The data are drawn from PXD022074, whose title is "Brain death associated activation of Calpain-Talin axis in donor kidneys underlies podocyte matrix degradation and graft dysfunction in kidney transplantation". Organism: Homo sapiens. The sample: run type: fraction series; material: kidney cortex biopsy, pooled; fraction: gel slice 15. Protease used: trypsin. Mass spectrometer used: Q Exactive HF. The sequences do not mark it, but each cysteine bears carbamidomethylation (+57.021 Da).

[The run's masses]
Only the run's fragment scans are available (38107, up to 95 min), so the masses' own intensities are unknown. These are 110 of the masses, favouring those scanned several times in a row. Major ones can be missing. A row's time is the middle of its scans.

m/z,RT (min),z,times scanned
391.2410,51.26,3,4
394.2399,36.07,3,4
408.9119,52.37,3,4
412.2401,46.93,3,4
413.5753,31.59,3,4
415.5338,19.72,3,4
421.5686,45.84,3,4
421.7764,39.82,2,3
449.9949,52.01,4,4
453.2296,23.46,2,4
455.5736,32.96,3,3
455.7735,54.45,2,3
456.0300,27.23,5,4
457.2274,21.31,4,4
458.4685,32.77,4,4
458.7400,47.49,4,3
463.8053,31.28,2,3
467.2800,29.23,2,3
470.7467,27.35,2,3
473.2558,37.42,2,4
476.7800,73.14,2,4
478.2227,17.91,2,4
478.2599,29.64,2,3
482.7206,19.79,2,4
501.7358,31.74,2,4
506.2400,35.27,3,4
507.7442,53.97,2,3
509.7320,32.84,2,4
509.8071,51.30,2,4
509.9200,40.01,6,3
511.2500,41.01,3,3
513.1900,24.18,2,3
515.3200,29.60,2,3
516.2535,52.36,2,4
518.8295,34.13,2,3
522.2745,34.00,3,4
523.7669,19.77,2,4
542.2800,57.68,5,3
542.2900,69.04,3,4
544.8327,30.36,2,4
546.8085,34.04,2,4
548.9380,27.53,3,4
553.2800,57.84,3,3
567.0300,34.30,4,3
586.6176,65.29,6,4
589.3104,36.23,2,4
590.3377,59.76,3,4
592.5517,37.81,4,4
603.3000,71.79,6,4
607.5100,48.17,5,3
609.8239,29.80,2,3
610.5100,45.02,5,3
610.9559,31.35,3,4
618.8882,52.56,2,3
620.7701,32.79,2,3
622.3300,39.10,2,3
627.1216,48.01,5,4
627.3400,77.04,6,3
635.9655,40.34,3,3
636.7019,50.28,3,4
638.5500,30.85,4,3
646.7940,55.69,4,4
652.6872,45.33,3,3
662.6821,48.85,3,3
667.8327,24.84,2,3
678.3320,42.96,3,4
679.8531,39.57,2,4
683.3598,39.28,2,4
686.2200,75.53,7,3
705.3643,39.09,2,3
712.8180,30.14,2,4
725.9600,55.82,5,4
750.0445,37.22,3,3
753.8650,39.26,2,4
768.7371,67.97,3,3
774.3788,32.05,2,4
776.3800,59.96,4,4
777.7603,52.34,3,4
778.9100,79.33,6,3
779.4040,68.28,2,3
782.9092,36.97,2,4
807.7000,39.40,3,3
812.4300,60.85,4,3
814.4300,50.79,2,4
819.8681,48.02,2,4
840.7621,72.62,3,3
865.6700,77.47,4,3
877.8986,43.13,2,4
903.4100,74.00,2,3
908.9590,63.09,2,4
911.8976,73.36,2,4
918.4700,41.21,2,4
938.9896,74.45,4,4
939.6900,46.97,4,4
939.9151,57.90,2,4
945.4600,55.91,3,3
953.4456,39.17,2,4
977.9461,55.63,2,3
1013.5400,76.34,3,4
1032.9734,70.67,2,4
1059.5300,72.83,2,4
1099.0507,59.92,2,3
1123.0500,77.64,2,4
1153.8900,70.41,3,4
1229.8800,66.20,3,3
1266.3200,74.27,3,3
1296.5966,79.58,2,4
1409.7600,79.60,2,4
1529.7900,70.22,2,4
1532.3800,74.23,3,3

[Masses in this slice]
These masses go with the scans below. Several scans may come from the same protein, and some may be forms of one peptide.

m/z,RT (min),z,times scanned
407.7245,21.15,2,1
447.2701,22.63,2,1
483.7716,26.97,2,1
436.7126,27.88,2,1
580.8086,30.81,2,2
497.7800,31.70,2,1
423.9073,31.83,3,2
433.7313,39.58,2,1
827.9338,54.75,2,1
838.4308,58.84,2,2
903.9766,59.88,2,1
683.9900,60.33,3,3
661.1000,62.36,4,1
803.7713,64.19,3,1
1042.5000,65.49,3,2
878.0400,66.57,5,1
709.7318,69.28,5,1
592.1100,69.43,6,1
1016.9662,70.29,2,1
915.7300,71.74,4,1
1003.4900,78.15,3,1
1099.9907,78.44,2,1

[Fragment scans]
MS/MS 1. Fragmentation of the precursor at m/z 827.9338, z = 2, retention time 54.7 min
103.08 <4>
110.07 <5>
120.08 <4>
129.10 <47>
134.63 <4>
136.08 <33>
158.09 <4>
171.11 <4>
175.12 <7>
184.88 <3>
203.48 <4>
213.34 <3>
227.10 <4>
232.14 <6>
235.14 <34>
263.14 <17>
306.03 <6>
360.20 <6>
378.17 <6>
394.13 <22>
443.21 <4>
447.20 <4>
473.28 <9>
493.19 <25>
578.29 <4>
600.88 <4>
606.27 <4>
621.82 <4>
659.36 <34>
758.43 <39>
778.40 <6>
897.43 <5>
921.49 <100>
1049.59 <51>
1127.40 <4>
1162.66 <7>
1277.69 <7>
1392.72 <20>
Proposed peptides: {"VYDDLKYVWLQGR": "99%"}
Protein: N-acylglucosamine 2-epimerase (RENBP, P51606)
What each peak is: immonium Y = 136.08, y1-NH3+ = 158.09, y1+ = 175.12, y2+ = 232.14, a2+ = 235.14, b2+ = 263.14, y3+ = 360.20, b3+ = 378.17, internal YDD = 394.13, y4+ = 473.28, b4+ = 493.19, a5+ = 578.29, b5+ = 606.27, y5+ = 659.36, y6+ = 758.43, y12++ = 778.40, b7+ = 897.43, y7+ = 921.49, y8+ = 1049.59, y9+ = 1162.66, y10+ = 1277.69, y11+ = 1392.72

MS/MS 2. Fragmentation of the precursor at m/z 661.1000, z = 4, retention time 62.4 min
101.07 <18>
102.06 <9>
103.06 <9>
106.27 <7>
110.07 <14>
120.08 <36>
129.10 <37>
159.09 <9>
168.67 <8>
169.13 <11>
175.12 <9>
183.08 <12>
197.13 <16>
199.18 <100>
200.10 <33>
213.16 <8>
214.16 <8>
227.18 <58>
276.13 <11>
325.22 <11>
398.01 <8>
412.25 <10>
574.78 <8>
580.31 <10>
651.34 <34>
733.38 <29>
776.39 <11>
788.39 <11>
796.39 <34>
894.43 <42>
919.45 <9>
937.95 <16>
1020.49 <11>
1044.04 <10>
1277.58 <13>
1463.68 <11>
Proposed peptides: unassigned

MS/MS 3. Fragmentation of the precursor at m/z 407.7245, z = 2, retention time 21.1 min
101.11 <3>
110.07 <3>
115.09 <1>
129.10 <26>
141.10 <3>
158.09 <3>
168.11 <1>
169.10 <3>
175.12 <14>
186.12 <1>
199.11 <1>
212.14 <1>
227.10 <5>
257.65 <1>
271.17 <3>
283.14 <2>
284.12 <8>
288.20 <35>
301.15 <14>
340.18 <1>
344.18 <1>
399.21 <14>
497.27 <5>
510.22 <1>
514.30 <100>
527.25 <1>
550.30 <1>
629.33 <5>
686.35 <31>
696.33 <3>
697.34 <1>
Proposed peptides: {"KGDPELR": "99%"}
Protein: N-acylglucosamine 2-epimerase (RENBP, P51606)
What each peak is: a1+ = 101.11, y1-NH3+ = 158.09, b2-H2O+ = 168.11, b2-NH3+ = 169.10, y1+ = 175.12, b2+ = 186.12, internal PE-CO = 199.11, internal PE = 227.10, y4++ = 257.65, y2-NH3+ = 271.17, b3-H2O+ = 283.14, b3-NH3+ = 284.12, y2+ = 288.20, b3+ = 301.15, internal PEL = 340.18, precursor-NH3++ = 399.21, y4-NH3+ = 497.27, b5-NH3+ = 510.22, y4+ = 514.30, b5+ = 527.25, y5+ = 629.33, y6+ = 686.35

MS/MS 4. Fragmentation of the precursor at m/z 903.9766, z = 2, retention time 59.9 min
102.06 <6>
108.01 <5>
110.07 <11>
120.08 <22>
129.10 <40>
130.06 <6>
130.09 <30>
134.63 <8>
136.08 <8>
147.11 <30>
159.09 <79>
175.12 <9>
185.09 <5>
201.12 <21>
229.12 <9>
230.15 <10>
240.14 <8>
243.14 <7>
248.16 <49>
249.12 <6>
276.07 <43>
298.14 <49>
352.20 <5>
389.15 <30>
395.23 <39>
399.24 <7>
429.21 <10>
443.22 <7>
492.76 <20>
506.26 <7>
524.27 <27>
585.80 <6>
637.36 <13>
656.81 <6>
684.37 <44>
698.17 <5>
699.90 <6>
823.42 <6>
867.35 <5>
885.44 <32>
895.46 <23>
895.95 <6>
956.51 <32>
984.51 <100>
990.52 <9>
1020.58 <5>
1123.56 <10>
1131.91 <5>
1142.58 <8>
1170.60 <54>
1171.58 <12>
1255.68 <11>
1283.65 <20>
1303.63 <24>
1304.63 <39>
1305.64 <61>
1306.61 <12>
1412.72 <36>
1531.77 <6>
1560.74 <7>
Proposed peptides: {"RIEGLDSNVWIEFTK": "99%"}
Protein: Kynurenine--oxoglutarate transaminase 3 (KYAT3, Q6YP21)
What each peak is: immonium E = 102.06, immonium F = 120.08, y1-H2O+ = 129.10, y1-NH3+ = 130.09, y1+ = 147.11, immonium W = 159.09, internal LD-CO = 201.12, internal LD = 229.12, y2-H2O+ = 230.15, internal IE = 243.14, y2+ = 248.16, internal FT = 249.12, y3+ = 395.23, b3+ = 399.24, internal WIE = 429.21, b8++ = 443.22, b9++ = 492.76, y4-H2O+ = 506.26, y4+ = 524.27, b10++ = 585.80, y5+ = 637.36, b6+ = 684.37, y6+ = 823.42, b8+ = 885.44, precursor-NH3++ = 895.46, a9+ = 956.51, b9+ = 984.51, y9+ = 1123.56, b10+ = 1170.60, a11+ = 1255.68, b11+ = 1283.65, b12+ = 1412.72

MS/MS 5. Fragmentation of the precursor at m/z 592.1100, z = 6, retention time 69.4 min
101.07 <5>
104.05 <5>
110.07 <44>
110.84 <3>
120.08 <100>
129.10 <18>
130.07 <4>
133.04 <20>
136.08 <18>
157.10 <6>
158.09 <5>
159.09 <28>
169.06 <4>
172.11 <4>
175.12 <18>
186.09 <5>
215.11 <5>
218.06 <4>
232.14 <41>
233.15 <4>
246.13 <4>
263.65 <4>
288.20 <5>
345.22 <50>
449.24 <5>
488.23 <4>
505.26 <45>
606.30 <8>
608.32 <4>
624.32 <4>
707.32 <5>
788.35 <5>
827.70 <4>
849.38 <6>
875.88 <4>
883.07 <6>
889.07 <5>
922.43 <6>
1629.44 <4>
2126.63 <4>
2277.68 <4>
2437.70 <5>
Proposed peptides: {"VGQELDRVVAFWMEHSHDQEHGGFFTCLGR at M+3": "40%", "VGQ[+0.9840]ELDRVVAFWMEHSHDQEHGGFFTCLGR at M+2": "10%", "VGQELDRVVAFWMEHSHDQ[+0.9840]EHGGFFTCLGR at M+2": "10%", "something unlisted": "40%"}
Protein: N-acylglucosamine 2-epimerase (RENBP, P51606), if the peptide is right
What each peak is, taking the likeliest candidate: immonium Q = 101.07, immonium M = 104.05, immonium H = 110.07, immonium F = 120.08, a2+ = 129.10, immonium C(cam) = 133.04, b2+ = 157.10, y1-NH3+ = 158.09, immonium W = 159.09, y1+ = 175.12, internal GQ = 186.09, y2-NH3+ = 215.11, y2+ = 232.14, y3+ = 345.22, b8++ = 449.24, y4-NH3+ = 488.23, y4+ = 505.26, y5+ = 606.30

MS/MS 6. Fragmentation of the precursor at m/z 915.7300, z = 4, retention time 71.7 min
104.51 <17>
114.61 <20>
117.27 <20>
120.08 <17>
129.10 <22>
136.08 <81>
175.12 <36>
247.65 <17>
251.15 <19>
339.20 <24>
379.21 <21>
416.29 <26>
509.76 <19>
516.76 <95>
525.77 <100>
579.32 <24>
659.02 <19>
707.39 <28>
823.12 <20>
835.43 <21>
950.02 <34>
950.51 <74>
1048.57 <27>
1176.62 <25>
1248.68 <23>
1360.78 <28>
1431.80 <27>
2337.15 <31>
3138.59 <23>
Proposed peptides: {"HLQTVQQNTIYTCATPLQEALAQAFWIDIKR at M+2": "85%", "something unlisted": "15%"}
Protein: Kynurenine--oxoglutarate transaminase 3 (KYAT3, Q6YP21)
What each peak is: immonium F = 120.08, immonium Y = 136.08, y1+ = 175.12, b2+ = 251.15, b3+ = 379.21, y3+ = 416.29, b9-H2O++ = 516.76, b9++ = 525.77, b5+ = 579.32, b6+ = 707.39, b7+ = 835.43, y16++ = 950.02, y11+ = 1360.78, y12+ = 1431.80

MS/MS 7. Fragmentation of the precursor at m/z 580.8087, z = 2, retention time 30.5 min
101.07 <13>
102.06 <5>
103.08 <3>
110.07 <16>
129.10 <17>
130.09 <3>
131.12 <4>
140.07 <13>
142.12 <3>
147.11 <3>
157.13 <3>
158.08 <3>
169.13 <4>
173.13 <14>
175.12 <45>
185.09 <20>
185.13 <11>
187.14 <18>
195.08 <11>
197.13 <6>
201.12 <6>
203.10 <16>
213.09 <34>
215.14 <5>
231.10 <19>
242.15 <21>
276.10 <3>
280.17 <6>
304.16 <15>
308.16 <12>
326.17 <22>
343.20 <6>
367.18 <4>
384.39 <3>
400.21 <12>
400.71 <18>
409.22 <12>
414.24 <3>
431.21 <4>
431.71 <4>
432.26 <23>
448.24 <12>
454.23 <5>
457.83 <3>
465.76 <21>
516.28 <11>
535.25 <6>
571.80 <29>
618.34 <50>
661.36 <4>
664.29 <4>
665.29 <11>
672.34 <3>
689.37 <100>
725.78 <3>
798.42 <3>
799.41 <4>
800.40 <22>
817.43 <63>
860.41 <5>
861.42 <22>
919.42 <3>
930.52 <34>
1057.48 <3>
Proposed peptides: {"ETLQAWKER": "99%"}
Protein: N-acylglucosamine 2-epimerase (RENBP, P51606)
What each peak is: immonium Q = 101.07, a1+ = 102.06, y1+ = 175.12, internal TL-CO = 187.14, internal TL-H2O = 197.13, a2+ = 203.10, b2-H2O+ = 213.09, internal TL = 215.14, b2+ = 231.10, internal LQ = 242.15, y2+ = 304.16, b3-H2O+ = 326.17, internal TLQ = 343.20, y6-H2O++ = 400.21, y6-NH3++ = 400.71, y6++ = 409.22, y3-H2O+ = 414.24, y3+ = 432.26, b4-H2O+ = 454.23, y7++ = 465.76, y8++ = 516.28, precursor-H2O++ = 571.80, y4+ = 618.34, y5-NH3+ = 672.34, y5+ = 689.37, y6-NH3+ = 800.40, y6+ = 817.43, y7+ = 930.52

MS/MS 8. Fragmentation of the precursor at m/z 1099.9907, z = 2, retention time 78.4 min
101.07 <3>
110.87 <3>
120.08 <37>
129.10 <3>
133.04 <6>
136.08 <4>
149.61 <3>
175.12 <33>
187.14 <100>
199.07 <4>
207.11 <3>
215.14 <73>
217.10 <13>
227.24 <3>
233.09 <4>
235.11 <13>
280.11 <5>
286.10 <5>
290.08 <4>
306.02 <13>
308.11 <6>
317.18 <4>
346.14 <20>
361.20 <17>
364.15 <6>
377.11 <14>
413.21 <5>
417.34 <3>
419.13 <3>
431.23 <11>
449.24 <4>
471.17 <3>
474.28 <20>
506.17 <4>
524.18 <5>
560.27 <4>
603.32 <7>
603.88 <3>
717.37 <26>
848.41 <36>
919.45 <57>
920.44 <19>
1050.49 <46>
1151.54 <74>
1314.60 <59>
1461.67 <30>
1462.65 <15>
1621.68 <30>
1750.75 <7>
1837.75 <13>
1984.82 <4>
Proposed peptides: {"TIFSECFYTMAMNELWR": "99%"}
Protein: N-acylglucosamine 2-epimerase (RENBP, P51606)
What each peak is: immonium F = 120.08, immonium C(cam) = 133.04, immonium Y = 136.08, y1+ = 175.12, a2+ = 187.14, internal FS-CO = 207.11, b2+ = 215.14, internal FS-H2O = 217.10, internal TM = 233.09, internal FS = 235.11, internal CF-CO = 280.11, internal EC = 290.08, internal CF = 308.11, internal FSE-H2O = 346.14, y2+ = 361.20, internal FSE = 364.15, internal SEC = 377.11, b4-H2O+ = 431.23, b4+ = 449.24, internal CFY = 471.17, y3+ = 474.28, internal FSEC = 524.18, b5-H2O+ = 560.27, y4+ = 603.32, y5+ = 717.37, y6+ = 848.41, y7+ = 919.45, y8+ = 1050.49, y9+ = 1151.54, y10+ = 1314.60, y11+ = 1461.67, y12+ = 1621.68, y13+ = 1750.75, y14+ = 1837.75, y15+ = 1984.82

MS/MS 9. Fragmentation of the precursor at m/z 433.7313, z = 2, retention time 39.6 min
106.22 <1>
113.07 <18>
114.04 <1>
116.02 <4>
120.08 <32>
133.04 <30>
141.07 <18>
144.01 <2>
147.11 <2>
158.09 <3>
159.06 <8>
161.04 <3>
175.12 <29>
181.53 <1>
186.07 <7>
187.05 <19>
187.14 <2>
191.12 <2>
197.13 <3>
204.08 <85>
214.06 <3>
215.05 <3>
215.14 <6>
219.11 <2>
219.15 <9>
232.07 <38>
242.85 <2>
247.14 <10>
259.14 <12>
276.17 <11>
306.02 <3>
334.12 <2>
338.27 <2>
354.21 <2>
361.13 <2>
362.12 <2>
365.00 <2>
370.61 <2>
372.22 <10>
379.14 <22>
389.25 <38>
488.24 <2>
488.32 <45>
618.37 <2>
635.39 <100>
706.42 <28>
Proposed peptides: {"CAFVLTR": "99%"}
Protein: N-acylglucosamine 2-epimerase (RENBP, P51606)
What each peak is: immonium F = 120.08, a1+ = 133.04, y1-NH3+ = 158.09, y1+ = 175.12, internal LT-CO = 187.14, internal AF-CO = 191.12, internal LT-H2O = 197.13, a2+ = 204.08, b2-H2O+ = 214.06, internal LT = 215.14, internal AF = 219.11, internal FV-CO = 219.15, b2+ = 232.07, internal FV = 247.14, y2-NH3+ = 259.14, y2+ = 276.17, b3-H2O+ = 361.13, y3-NH3+ = 372.22, b3+ = 379.14, y3+ = 389.25, y4+ = 488.32, y5+ = 635.39, y6+ = 706.42

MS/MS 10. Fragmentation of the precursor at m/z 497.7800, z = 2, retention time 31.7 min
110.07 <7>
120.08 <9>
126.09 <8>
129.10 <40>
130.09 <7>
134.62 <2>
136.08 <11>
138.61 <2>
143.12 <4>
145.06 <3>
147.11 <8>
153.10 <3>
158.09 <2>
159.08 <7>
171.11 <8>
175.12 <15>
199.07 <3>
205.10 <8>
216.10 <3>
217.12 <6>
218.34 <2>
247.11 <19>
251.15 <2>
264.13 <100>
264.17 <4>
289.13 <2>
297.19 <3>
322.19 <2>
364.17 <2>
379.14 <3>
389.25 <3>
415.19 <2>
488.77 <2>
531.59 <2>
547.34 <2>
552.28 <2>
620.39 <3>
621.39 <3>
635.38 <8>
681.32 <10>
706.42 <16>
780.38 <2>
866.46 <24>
Relative to scan 9, this peptide measures about 128.10 Da heavier. Shared peaks include scan 9's y1+, y3+, y5+ and y6+.
Proposed peptides: {"KCAFVLTR": "99%"}
Protein: N-acylglucosamine 2-epimerase (RENBP, P51606)
What each peak is: immonium F = 120.08, y1-NH3+ = 158.09, y1+ = 175.12, b2+ = 289.13, internal CAF = 379.14, y3+ = 389.25, precursor-H2O++ = 488.77, y5+ = 635.38, y6+ = 706.42, y7+ = 866.46

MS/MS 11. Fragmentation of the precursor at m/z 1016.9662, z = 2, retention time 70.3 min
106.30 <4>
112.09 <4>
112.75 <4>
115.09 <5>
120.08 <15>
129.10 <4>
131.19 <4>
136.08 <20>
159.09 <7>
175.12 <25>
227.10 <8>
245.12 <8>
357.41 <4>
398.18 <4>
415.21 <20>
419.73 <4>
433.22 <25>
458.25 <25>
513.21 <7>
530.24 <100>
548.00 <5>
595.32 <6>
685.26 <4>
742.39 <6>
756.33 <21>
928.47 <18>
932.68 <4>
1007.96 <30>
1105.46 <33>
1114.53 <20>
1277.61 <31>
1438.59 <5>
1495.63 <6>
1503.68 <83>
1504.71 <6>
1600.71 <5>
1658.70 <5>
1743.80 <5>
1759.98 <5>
Proposed peptides: {"[-17.0265]-QFRDPEYGEWFGYLSR": "99%"}
Protein: N-acylglucosamine 2-epimerase (RENBP, P51606)
What each peak is: immonium R-NH3 = 112.09, immonium F = 120.08, immonium Y = 136.08, immonium W = 159.09, y1+ = 175.12, internal PE = 227.10, y2-NH3+ = 245.12, b3-NH3+ = 398.18, b3+ = 415.21, b4-NH3+ = 513.21, b4+ = 530.24, y5+ = 595.32, y6+ = 742.39, b6+ = 756.33, y7+ = 928.47, precursor-H2O++ = 1007.96, b9+ = 1105.46, y9+ = 1114.53, y10+ = 1277.61, b11+ = 1438.59, b12+ = 1495.63, y12+ = 1503.68, y13-H2O+ = 1600.71, b13+ = 1658.70

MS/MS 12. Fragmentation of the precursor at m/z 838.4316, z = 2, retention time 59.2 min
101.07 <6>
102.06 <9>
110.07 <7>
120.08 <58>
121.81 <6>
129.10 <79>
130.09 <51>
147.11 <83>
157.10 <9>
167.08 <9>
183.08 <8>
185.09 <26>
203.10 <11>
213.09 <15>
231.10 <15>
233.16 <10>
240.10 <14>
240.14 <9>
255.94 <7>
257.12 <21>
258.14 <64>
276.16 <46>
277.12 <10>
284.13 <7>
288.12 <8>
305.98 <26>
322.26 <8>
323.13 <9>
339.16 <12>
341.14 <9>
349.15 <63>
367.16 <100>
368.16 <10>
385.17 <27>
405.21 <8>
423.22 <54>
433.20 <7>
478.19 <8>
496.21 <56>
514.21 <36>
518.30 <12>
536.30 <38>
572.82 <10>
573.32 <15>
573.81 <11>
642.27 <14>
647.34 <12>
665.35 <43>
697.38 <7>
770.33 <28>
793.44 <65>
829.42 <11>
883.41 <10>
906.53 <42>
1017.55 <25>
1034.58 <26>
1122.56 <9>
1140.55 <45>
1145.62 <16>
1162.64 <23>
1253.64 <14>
Proposed peptides: no reliable match

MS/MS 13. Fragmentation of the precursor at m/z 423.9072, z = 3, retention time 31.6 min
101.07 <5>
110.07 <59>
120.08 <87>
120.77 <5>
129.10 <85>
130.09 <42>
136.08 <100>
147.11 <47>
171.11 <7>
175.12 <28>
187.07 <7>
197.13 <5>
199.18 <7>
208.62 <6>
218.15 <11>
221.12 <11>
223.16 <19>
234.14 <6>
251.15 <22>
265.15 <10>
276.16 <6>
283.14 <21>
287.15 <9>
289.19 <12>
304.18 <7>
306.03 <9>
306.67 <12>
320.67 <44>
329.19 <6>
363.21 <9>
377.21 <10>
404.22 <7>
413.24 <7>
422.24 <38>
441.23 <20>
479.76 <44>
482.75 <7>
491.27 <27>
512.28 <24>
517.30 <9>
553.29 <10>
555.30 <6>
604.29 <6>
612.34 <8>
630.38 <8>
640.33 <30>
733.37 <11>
Proposed peptides: {"FRHAQLLDAAK": "99%"}
Protein: N-acylglucosamine 2-epimerase (RENBP, P51606)
What each peak is: immonium Q = 101.07, immonium H = 110.07, immonium F = 120.08, y1-H2O+ = 129.10, y1-NH3+ = 130.09, y1+ = 147.11, internal DA = 187.07, y2+ = 218.15, b3++ = 221.12, b2-NH3+ = 287.15, y3+ = 289.19, b2+ = 304.18, b5++ = 320.67, b6++ = 377.21, y4+ = 404.22, a3+ = 413.24, b3+ = 441.23, b8-NH3++ = 482.75, b8++ = 491.27, b4+ = 512.28, y5+ = 517.30, y6+ = 630.38, b5+ = 640.33

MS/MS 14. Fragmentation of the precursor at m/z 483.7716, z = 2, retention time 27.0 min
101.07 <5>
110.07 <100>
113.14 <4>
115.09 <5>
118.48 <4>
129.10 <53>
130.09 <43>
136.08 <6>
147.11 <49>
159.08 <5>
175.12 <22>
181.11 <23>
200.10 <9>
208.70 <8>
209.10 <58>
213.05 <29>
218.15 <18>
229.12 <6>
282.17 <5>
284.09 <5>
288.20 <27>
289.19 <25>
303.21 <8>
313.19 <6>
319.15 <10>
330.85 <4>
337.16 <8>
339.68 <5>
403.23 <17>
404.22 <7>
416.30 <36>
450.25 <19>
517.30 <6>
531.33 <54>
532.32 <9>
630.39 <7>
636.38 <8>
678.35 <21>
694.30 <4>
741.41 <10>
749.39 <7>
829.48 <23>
Compared with scan 13, this peptide measures about 303.17 Da lighter. Shared peaks include that scan's y1+, y2+, y3+, y4+, y5+ and y6+. Moved by the same mass, divided by the ion's charge: scan 13's b4+ to 209.10 (b2+ here), b5+ to 337.16 (b3+ here), b8++ to 339.68 (b6++ here).
Proposed peptides: {"HAQLLDAAK": "99%"}
Protein: N-acylglucosamine 2-epimerase (RENBP, P51606)
What each peak is: immonium Q = 101.07, immonium H = 110.07, y1-H2O+ = 129.10, y1-NH3+ = 130.09, y1+ = 147.11, a2+ = 181.11, internal AQ = 200.10, b2+ = 209.10, y2+ = 218.15, internal LD = 229.12, b5++ = 282.17, y3+ = 289.19, internal AQL = 313.19, b3-H2O+ = 319.15, b3+ = 337.16, b6++ = 339.68, y4+ = 404.22, b4+ = 450.25, y5+ = 517.30, y6+ = 630.39, b6+ = 678.35, y7-NH3+ = 741.41, b7+ = 749.39, y8+ = 829.48

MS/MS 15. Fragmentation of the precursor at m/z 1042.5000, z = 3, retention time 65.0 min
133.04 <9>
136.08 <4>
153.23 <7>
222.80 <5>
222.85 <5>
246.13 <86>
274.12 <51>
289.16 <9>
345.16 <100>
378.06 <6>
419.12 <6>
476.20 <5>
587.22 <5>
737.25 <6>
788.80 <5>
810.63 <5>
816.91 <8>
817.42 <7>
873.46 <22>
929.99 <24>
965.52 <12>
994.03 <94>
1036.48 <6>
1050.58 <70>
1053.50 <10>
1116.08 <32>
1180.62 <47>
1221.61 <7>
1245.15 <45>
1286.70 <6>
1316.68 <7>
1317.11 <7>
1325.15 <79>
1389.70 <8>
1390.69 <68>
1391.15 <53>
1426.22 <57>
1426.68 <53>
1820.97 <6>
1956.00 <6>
Proposed peptides: {"CLAMCEEMLGALLSRPAPAPSPAPTPACR at M+1": "99%"}
Protein: N-acylglucosamine 2-epimerase (RENBP, P51606)
What each peak is: a1+ = 133.04, a2+ = 246.13, b2+ = 274.12, b3+ = 345.16, internal CEE = 419.12, b4+ = 476.20, y16++ = 816.91, y17++ = 873.46, y18++ = 929.99, y19++ = 965.52, y20++ = 994.03, b19++ = 1036.48, y21++ = 1050.58, y10+ = 1053.50, y22++ = 1116.08, y23++ = 1180.62, y12+ = 1221.61, y24++ = 1245.15, y25++ = 1325.15, y14+ = 1389.70, y26++ = 1390.69

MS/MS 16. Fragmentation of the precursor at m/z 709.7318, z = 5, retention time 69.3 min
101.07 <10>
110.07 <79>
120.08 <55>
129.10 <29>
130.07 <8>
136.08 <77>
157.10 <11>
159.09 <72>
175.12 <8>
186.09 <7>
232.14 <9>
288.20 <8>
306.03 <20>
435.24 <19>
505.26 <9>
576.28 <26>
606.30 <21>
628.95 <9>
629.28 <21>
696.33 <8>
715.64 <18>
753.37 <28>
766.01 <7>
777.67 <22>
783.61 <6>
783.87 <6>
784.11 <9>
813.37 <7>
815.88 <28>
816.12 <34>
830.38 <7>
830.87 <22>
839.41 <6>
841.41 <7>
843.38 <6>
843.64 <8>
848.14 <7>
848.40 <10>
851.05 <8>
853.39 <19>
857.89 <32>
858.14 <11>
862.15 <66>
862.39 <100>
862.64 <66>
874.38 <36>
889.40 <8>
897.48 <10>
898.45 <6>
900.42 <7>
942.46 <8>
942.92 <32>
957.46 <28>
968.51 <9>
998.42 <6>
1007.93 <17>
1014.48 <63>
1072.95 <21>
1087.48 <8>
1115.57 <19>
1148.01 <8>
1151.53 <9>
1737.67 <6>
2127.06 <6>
Proposed peptides: {"VGQELDRVVAFWMEHSHDQEHGGFFTCLGR": "99%"}
Protein: N-acylglucosamine 2-epimerase (RENBP, P51606)
What each peak is: immonium Q = 101.07, immonium H = 110.07, immonium F = 120.08, a2+ = 129.10, b2+ = 157.10, immonium W = 159.09, y1+ = 175.12, internal GQ = 186.09, y2+ = 232.14, y4+ = 505.26, y10++ = 576.28, y5+ = 606.30, y16+++ = 628.95, y18+++ = 715.64, y6+ = 753.37, y19+++ = 777.67, y14++ = 830.87, y15++ = 874.38, b8+ = 897.48, y16++ = 942.92, y8+ = 957.46, y17-H2O++ = 998.42, y9+ = 1014.48, y18++ = 1072.95, y27+++ = 1087.48, y10+ = 1151.53

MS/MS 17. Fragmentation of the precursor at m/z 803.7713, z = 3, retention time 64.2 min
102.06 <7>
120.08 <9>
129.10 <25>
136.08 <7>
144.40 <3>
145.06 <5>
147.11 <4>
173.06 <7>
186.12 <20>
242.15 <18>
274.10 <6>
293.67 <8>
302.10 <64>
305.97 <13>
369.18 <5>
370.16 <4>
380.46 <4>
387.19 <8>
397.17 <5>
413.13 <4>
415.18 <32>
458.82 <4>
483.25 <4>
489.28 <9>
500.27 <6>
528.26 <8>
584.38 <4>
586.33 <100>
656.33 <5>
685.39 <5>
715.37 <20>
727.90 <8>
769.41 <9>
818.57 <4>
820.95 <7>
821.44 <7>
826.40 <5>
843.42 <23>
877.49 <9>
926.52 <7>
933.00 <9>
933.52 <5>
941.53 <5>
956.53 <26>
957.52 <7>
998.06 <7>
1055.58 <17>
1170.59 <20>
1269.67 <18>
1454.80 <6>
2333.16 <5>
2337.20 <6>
Proposed peptides: {"N[+0.9840]GEILQISVGKVDVIQEPGLSGR": "98%"}
Protein: Thioredoxin-related transmembrane protein 4 (TMX4, Q9H1E5)
What each peak is: immonium E = 102.06, a2+ = 145.06, b2+ = 173.06, internal GK = 186.12, internal LQ = 242.15, a3+ = 274.10, y6++ = 293.67, b3+ = 302.10, a4+ = 387.19, b4-H2O+ = 397.17, b4+ = 415.18, y5+ = 489.28, a5+ = 500.27, b5+ = 528.26, y6+ = 586.33, b6+ = 656.33, y7+ = 715.37, y14++ = 727.90, b7+ = 769.41, y16++ = 820.95, y8-NH3+ = 826.40, y8+ = 843.42, y17++ = 877.49, y18-NH3++ = 933.00, y18++ = 941.53, y9+ = 956.53, y19++ = 998.06, y10+ = 1055.58, y11+ = 1170.59, y12+ = 1269.67, y14+ = 1454.80

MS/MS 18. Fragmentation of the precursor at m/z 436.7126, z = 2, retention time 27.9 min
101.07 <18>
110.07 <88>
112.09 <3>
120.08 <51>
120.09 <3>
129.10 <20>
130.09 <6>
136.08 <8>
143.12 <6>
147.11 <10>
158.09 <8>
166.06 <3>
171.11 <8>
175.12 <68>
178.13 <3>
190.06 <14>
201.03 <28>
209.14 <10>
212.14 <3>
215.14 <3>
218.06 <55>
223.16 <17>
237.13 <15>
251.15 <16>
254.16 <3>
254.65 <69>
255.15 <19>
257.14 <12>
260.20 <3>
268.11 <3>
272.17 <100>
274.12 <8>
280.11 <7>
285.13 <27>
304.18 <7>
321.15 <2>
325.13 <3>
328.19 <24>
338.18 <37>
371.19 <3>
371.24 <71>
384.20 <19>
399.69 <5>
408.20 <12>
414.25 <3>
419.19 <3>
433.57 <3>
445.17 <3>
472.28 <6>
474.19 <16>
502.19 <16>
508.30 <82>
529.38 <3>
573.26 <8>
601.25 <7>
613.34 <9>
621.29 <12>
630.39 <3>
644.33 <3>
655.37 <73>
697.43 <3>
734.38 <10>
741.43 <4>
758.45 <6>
Proposed peptides: {"GCFHVPR": "99%"}
Protein: N-acylglucosamine 2-epimerase (RENBP, P51606)
What each peak is: immonium H = 110.07, immonium R-NH3 = 112.09, immonium F = 120.08, y1-NH3+ = 158.09, y1+ = 175.12, a2+ = 190.06, internal HV-CO = 209.14, b2+ = 218.06, internal HV = 237.13, y4++ = 254.65, y2-NH3+ = 255.15, internal FH-CO = 257.14, y2+ = 272.17, internal FH = 285.13, y5++ = 328.19, y3+ = 371.24, internal FHV = 384.20, y6-NH3++ = 399.69, y6++ = 408.20, internal CFH = 445.17, a4+ = 474.19, b4+ = 502.19, y4+ = 508.30, a5+ = 573.26, b5+ = 601.25, y5+ = 655.37

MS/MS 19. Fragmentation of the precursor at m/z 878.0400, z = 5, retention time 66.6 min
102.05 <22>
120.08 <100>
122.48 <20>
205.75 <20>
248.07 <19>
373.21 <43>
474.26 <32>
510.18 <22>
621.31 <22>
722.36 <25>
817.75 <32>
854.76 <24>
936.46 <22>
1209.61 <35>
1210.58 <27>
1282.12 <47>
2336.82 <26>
Proposed peptides: {"STPGLRPQHLSGLEMIRDLCDGQLEGAEIGSTEITFTPEK at M+3": "35%", "STPGLRPQ[+0.9840]HLSGLEMIRDLCDGQLEGAEIGSTEITFTPEK at M+2": "15%", "STPGLRPQHLSGLEMIRDLCDGQ[+0.9840]LEGAEIGSTEITFTPEK at M+2": "10%", "something unlisted": "40%"}
Protein: RNA 3'-terminal phosphate cyclase (RTCA, O00442), if the peptide is right
What each peak is, taking the likeliest candidate: immonium E = 102.05, immonium F = 120.08, y3+ = 373.21, y4+ = 474.26, b23+++ = 854.76, y11+ = 1209.61

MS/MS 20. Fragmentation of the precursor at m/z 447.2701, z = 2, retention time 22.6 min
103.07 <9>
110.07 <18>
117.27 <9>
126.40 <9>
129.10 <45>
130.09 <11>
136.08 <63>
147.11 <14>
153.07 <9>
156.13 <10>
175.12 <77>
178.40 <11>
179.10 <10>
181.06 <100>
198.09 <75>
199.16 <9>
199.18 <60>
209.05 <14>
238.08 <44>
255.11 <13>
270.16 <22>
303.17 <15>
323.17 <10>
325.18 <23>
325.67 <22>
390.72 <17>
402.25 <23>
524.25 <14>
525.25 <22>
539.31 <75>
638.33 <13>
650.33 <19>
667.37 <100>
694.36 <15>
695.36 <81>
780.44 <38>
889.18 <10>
Proposed peptides: {"ILQHVQR": "99%"}
Protein: N-acylglucosamine 2-epimerase (RENBP, P51606)
What each peak is: immonium H = 110.07, y1+ = 175.12, a2+ = 199.18, y4++ = 270.16, y2+ = 303.17, y5-NH3++ = 325.67, y6++ = 390.72, y3+ = 402.25, y4+ = 539.31, y5-NH3+ = 650.33, y5+ = 667.37, y6+ = 780.44

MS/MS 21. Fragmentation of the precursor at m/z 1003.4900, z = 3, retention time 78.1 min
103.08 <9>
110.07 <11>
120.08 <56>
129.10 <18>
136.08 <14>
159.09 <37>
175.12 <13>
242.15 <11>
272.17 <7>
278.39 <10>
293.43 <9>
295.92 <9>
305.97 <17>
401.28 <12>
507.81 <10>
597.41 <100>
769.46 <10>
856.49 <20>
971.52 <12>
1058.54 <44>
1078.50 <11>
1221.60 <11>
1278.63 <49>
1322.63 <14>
Proposed peptides: {"LWWPHSEAMIAFLM[+15.9949]GYSDSGDPVLLR at M+1": "85%", "something unlisted": "15%"}
Protein: N-acylglucosamine 2-epimerase (RENBP, P51606)
What each peak is: immonium H = 110.07, immonium F = 120.08, immonium Y = 136.08, immonium W = 159.09, y1+ = 175.12, a2+ = 272.17, y3+ = 401.28, y5+ = 597.41, y7+ = 769.46, y8+ = 856.49, y9+ = 971.52, y10+ = 1058.54, y11+ = 1221.60, y12+ = 1278.63, b11+ = 1322.63

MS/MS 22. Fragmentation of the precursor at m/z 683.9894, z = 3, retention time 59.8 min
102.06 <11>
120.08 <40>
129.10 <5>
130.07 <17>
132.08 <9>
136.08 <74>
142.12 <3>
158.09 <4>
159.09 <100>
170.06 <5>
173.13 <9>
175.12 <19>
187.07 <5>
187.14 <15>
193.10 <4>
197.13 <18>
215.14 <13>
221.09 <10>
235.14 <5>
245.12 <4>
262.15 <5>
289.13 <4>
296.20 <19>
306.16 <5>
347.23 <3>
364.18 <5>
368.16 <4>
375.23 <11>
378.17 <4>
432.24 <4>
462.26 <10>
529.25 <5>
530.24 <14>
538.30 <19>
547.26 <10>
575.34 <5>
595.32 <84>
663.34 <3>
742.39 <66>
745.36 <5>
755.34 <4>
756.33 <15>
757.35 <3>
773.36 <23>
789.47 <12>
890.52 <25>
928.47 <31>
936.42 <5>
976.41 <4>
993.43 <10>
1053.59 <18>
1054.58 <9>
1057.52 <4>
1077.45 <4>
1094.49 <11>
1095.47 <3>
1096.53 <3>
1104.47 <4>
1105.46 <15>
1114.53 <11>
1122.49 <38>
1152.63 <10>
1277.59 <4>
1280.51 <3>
Compared with scan 11, the neutral mass is about 17.03 Da heavier. Recurring here: that scan's y1+, y5+, y6+, y7+, y9+ and y10+. Moved by the same mass: that scan's b3+ to 432.24, b4+ to 547.26, b6+ to 773.36, b9+ to 1122.49.
Proposed peptides: {"QFRDPEYGEWFGYLSR": "99%"}
Protein: N-acylglucosamine 2-epimerase (RENBP, P51606)
What each peak is: immonium E = 102.06, immonium F = 120.08, immonium Y = 136.08, y1-NH3+ = 158.09, immonium W = 159.09, y1+ = 175.12, internal GE = 187.07, internal YG-CO = 193.10, internal YG = 221.09, y2-NH3+ = 245.12, y2+ = 262.15, internal YLS = 364.18, internal FGY = 368.16, y3+ = 375.23, b6-H2O++ = 378.17, b3+ = 432.24, y8++ = 529.25, b4-NH3+ = 530.24, y4+ = 538.30, b4+ = 547.26, y5+ = 595.32, y6+ = 742.39, a6+ = 745.36, b6-H2O+ = 755.34, b6-NH3+ = 756.33, b6+ = 773.36, y7+ = 928.47, b7+ = 936.42, b8-NH3+ = 976.41, b8+ = 993.43, y8+ = 1057.52, a9+ = 1094.49, y9-H2O+ = 1096.53, b9-H2O+ = 1104.47, b9-NH3+ = 1105.46, y9+ = 1114.53, b9+ = 1122.49, y10+ = 1277.59
Apparently also in the isolation window: LTVYTTLIDVTK (2+, m/z 683.90): b2+ = 215.14, y3+ = 347.23, y4+ = 462.26, y5+ = 575.34, y7+ = 789.47, y8+ = 890.52

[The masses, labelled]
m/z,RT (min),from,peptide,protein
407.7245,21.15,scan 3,KGDPELR,RENBP
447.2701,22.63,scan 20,ILQHVQR,RENBP
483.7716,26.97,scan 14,HAQLLDAAK,RENBP
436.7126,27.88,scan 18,GCFHVPR,RENBP
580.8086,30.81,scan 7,ETLQAWKER,RENBP
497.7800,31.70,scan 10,KCAFVLTR,RENBP
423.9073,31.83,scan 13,FRHAQLLDAAK,RENBP
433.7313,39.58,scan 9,CAFVLTR,RENBP
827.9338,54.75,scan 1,VYDDLKYVWLQGR,RENBP
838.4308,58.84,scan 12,unknown,-
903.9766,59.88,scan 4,RIEGLDSNVWIEFTK,KYAT3
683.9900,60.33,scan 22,QFRDPEYGEWFGYLSR,RENBP
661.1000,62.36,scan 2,unknown,-
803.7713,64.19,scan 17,N[+0.9840]GEILQISVGKVDVIQEPGLSGR,TMX4
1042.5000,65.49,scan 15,CLAMCEEMLGALLSRPAPAPSPAPTPACR at M+1,RENBP
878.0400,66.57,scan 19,STPGLRPQHLSGLEMIRDLCDGQLEGAEIGSTEITFTPEK at M+3 (only a guess),"RTCA, if the peptide is right"
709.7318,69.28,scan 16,VGQELDRVVAFWMEHSHDQEHGGFFTCLGR,RENBP
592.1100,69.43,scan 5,VGQELDRVVAFWMEHSHDQEHGGFFTCLGR at M+3 (only a guess),"RENBP, if the peptide is right"
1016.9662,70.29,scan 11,[-17.0265]-QFRDPEYGEWFGYLSR,RENBP
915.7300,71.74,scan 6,HLQTVQQNTIYTCATPLQEALAQAFWIDIKR at M+2,KYAT3
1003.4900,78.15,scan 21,LWWPHSEAMIAFLM[+15.9949]GYSDSGDPVLLR at M+1,RENBP
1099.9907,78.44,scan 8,TIFSECFYTMAMNELWR,RENBP

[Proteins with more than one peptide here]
- Scans 1, 3, 7, 8, 9, 10, 11, 13, 14, 15, 16, 18, 20, 21 and 22: 14 peptides of N-acylglucosamine 2-epimerase (RENBP, P51606). These scans cover residues 16-54, 58-70, 85-95, 113-120, 130-146, 224-230, 273-279, 322-347, 359-374 and 389-424 of its 427 residues. Scan 5 may belong here too.
- Scans 4 and 6: 2 peptides of Kynurenine--oxoglutarate transaminase 3 (KYAT3, Q6YP21). These scans cover residues 44-58 and 301-331 of its 454 residues.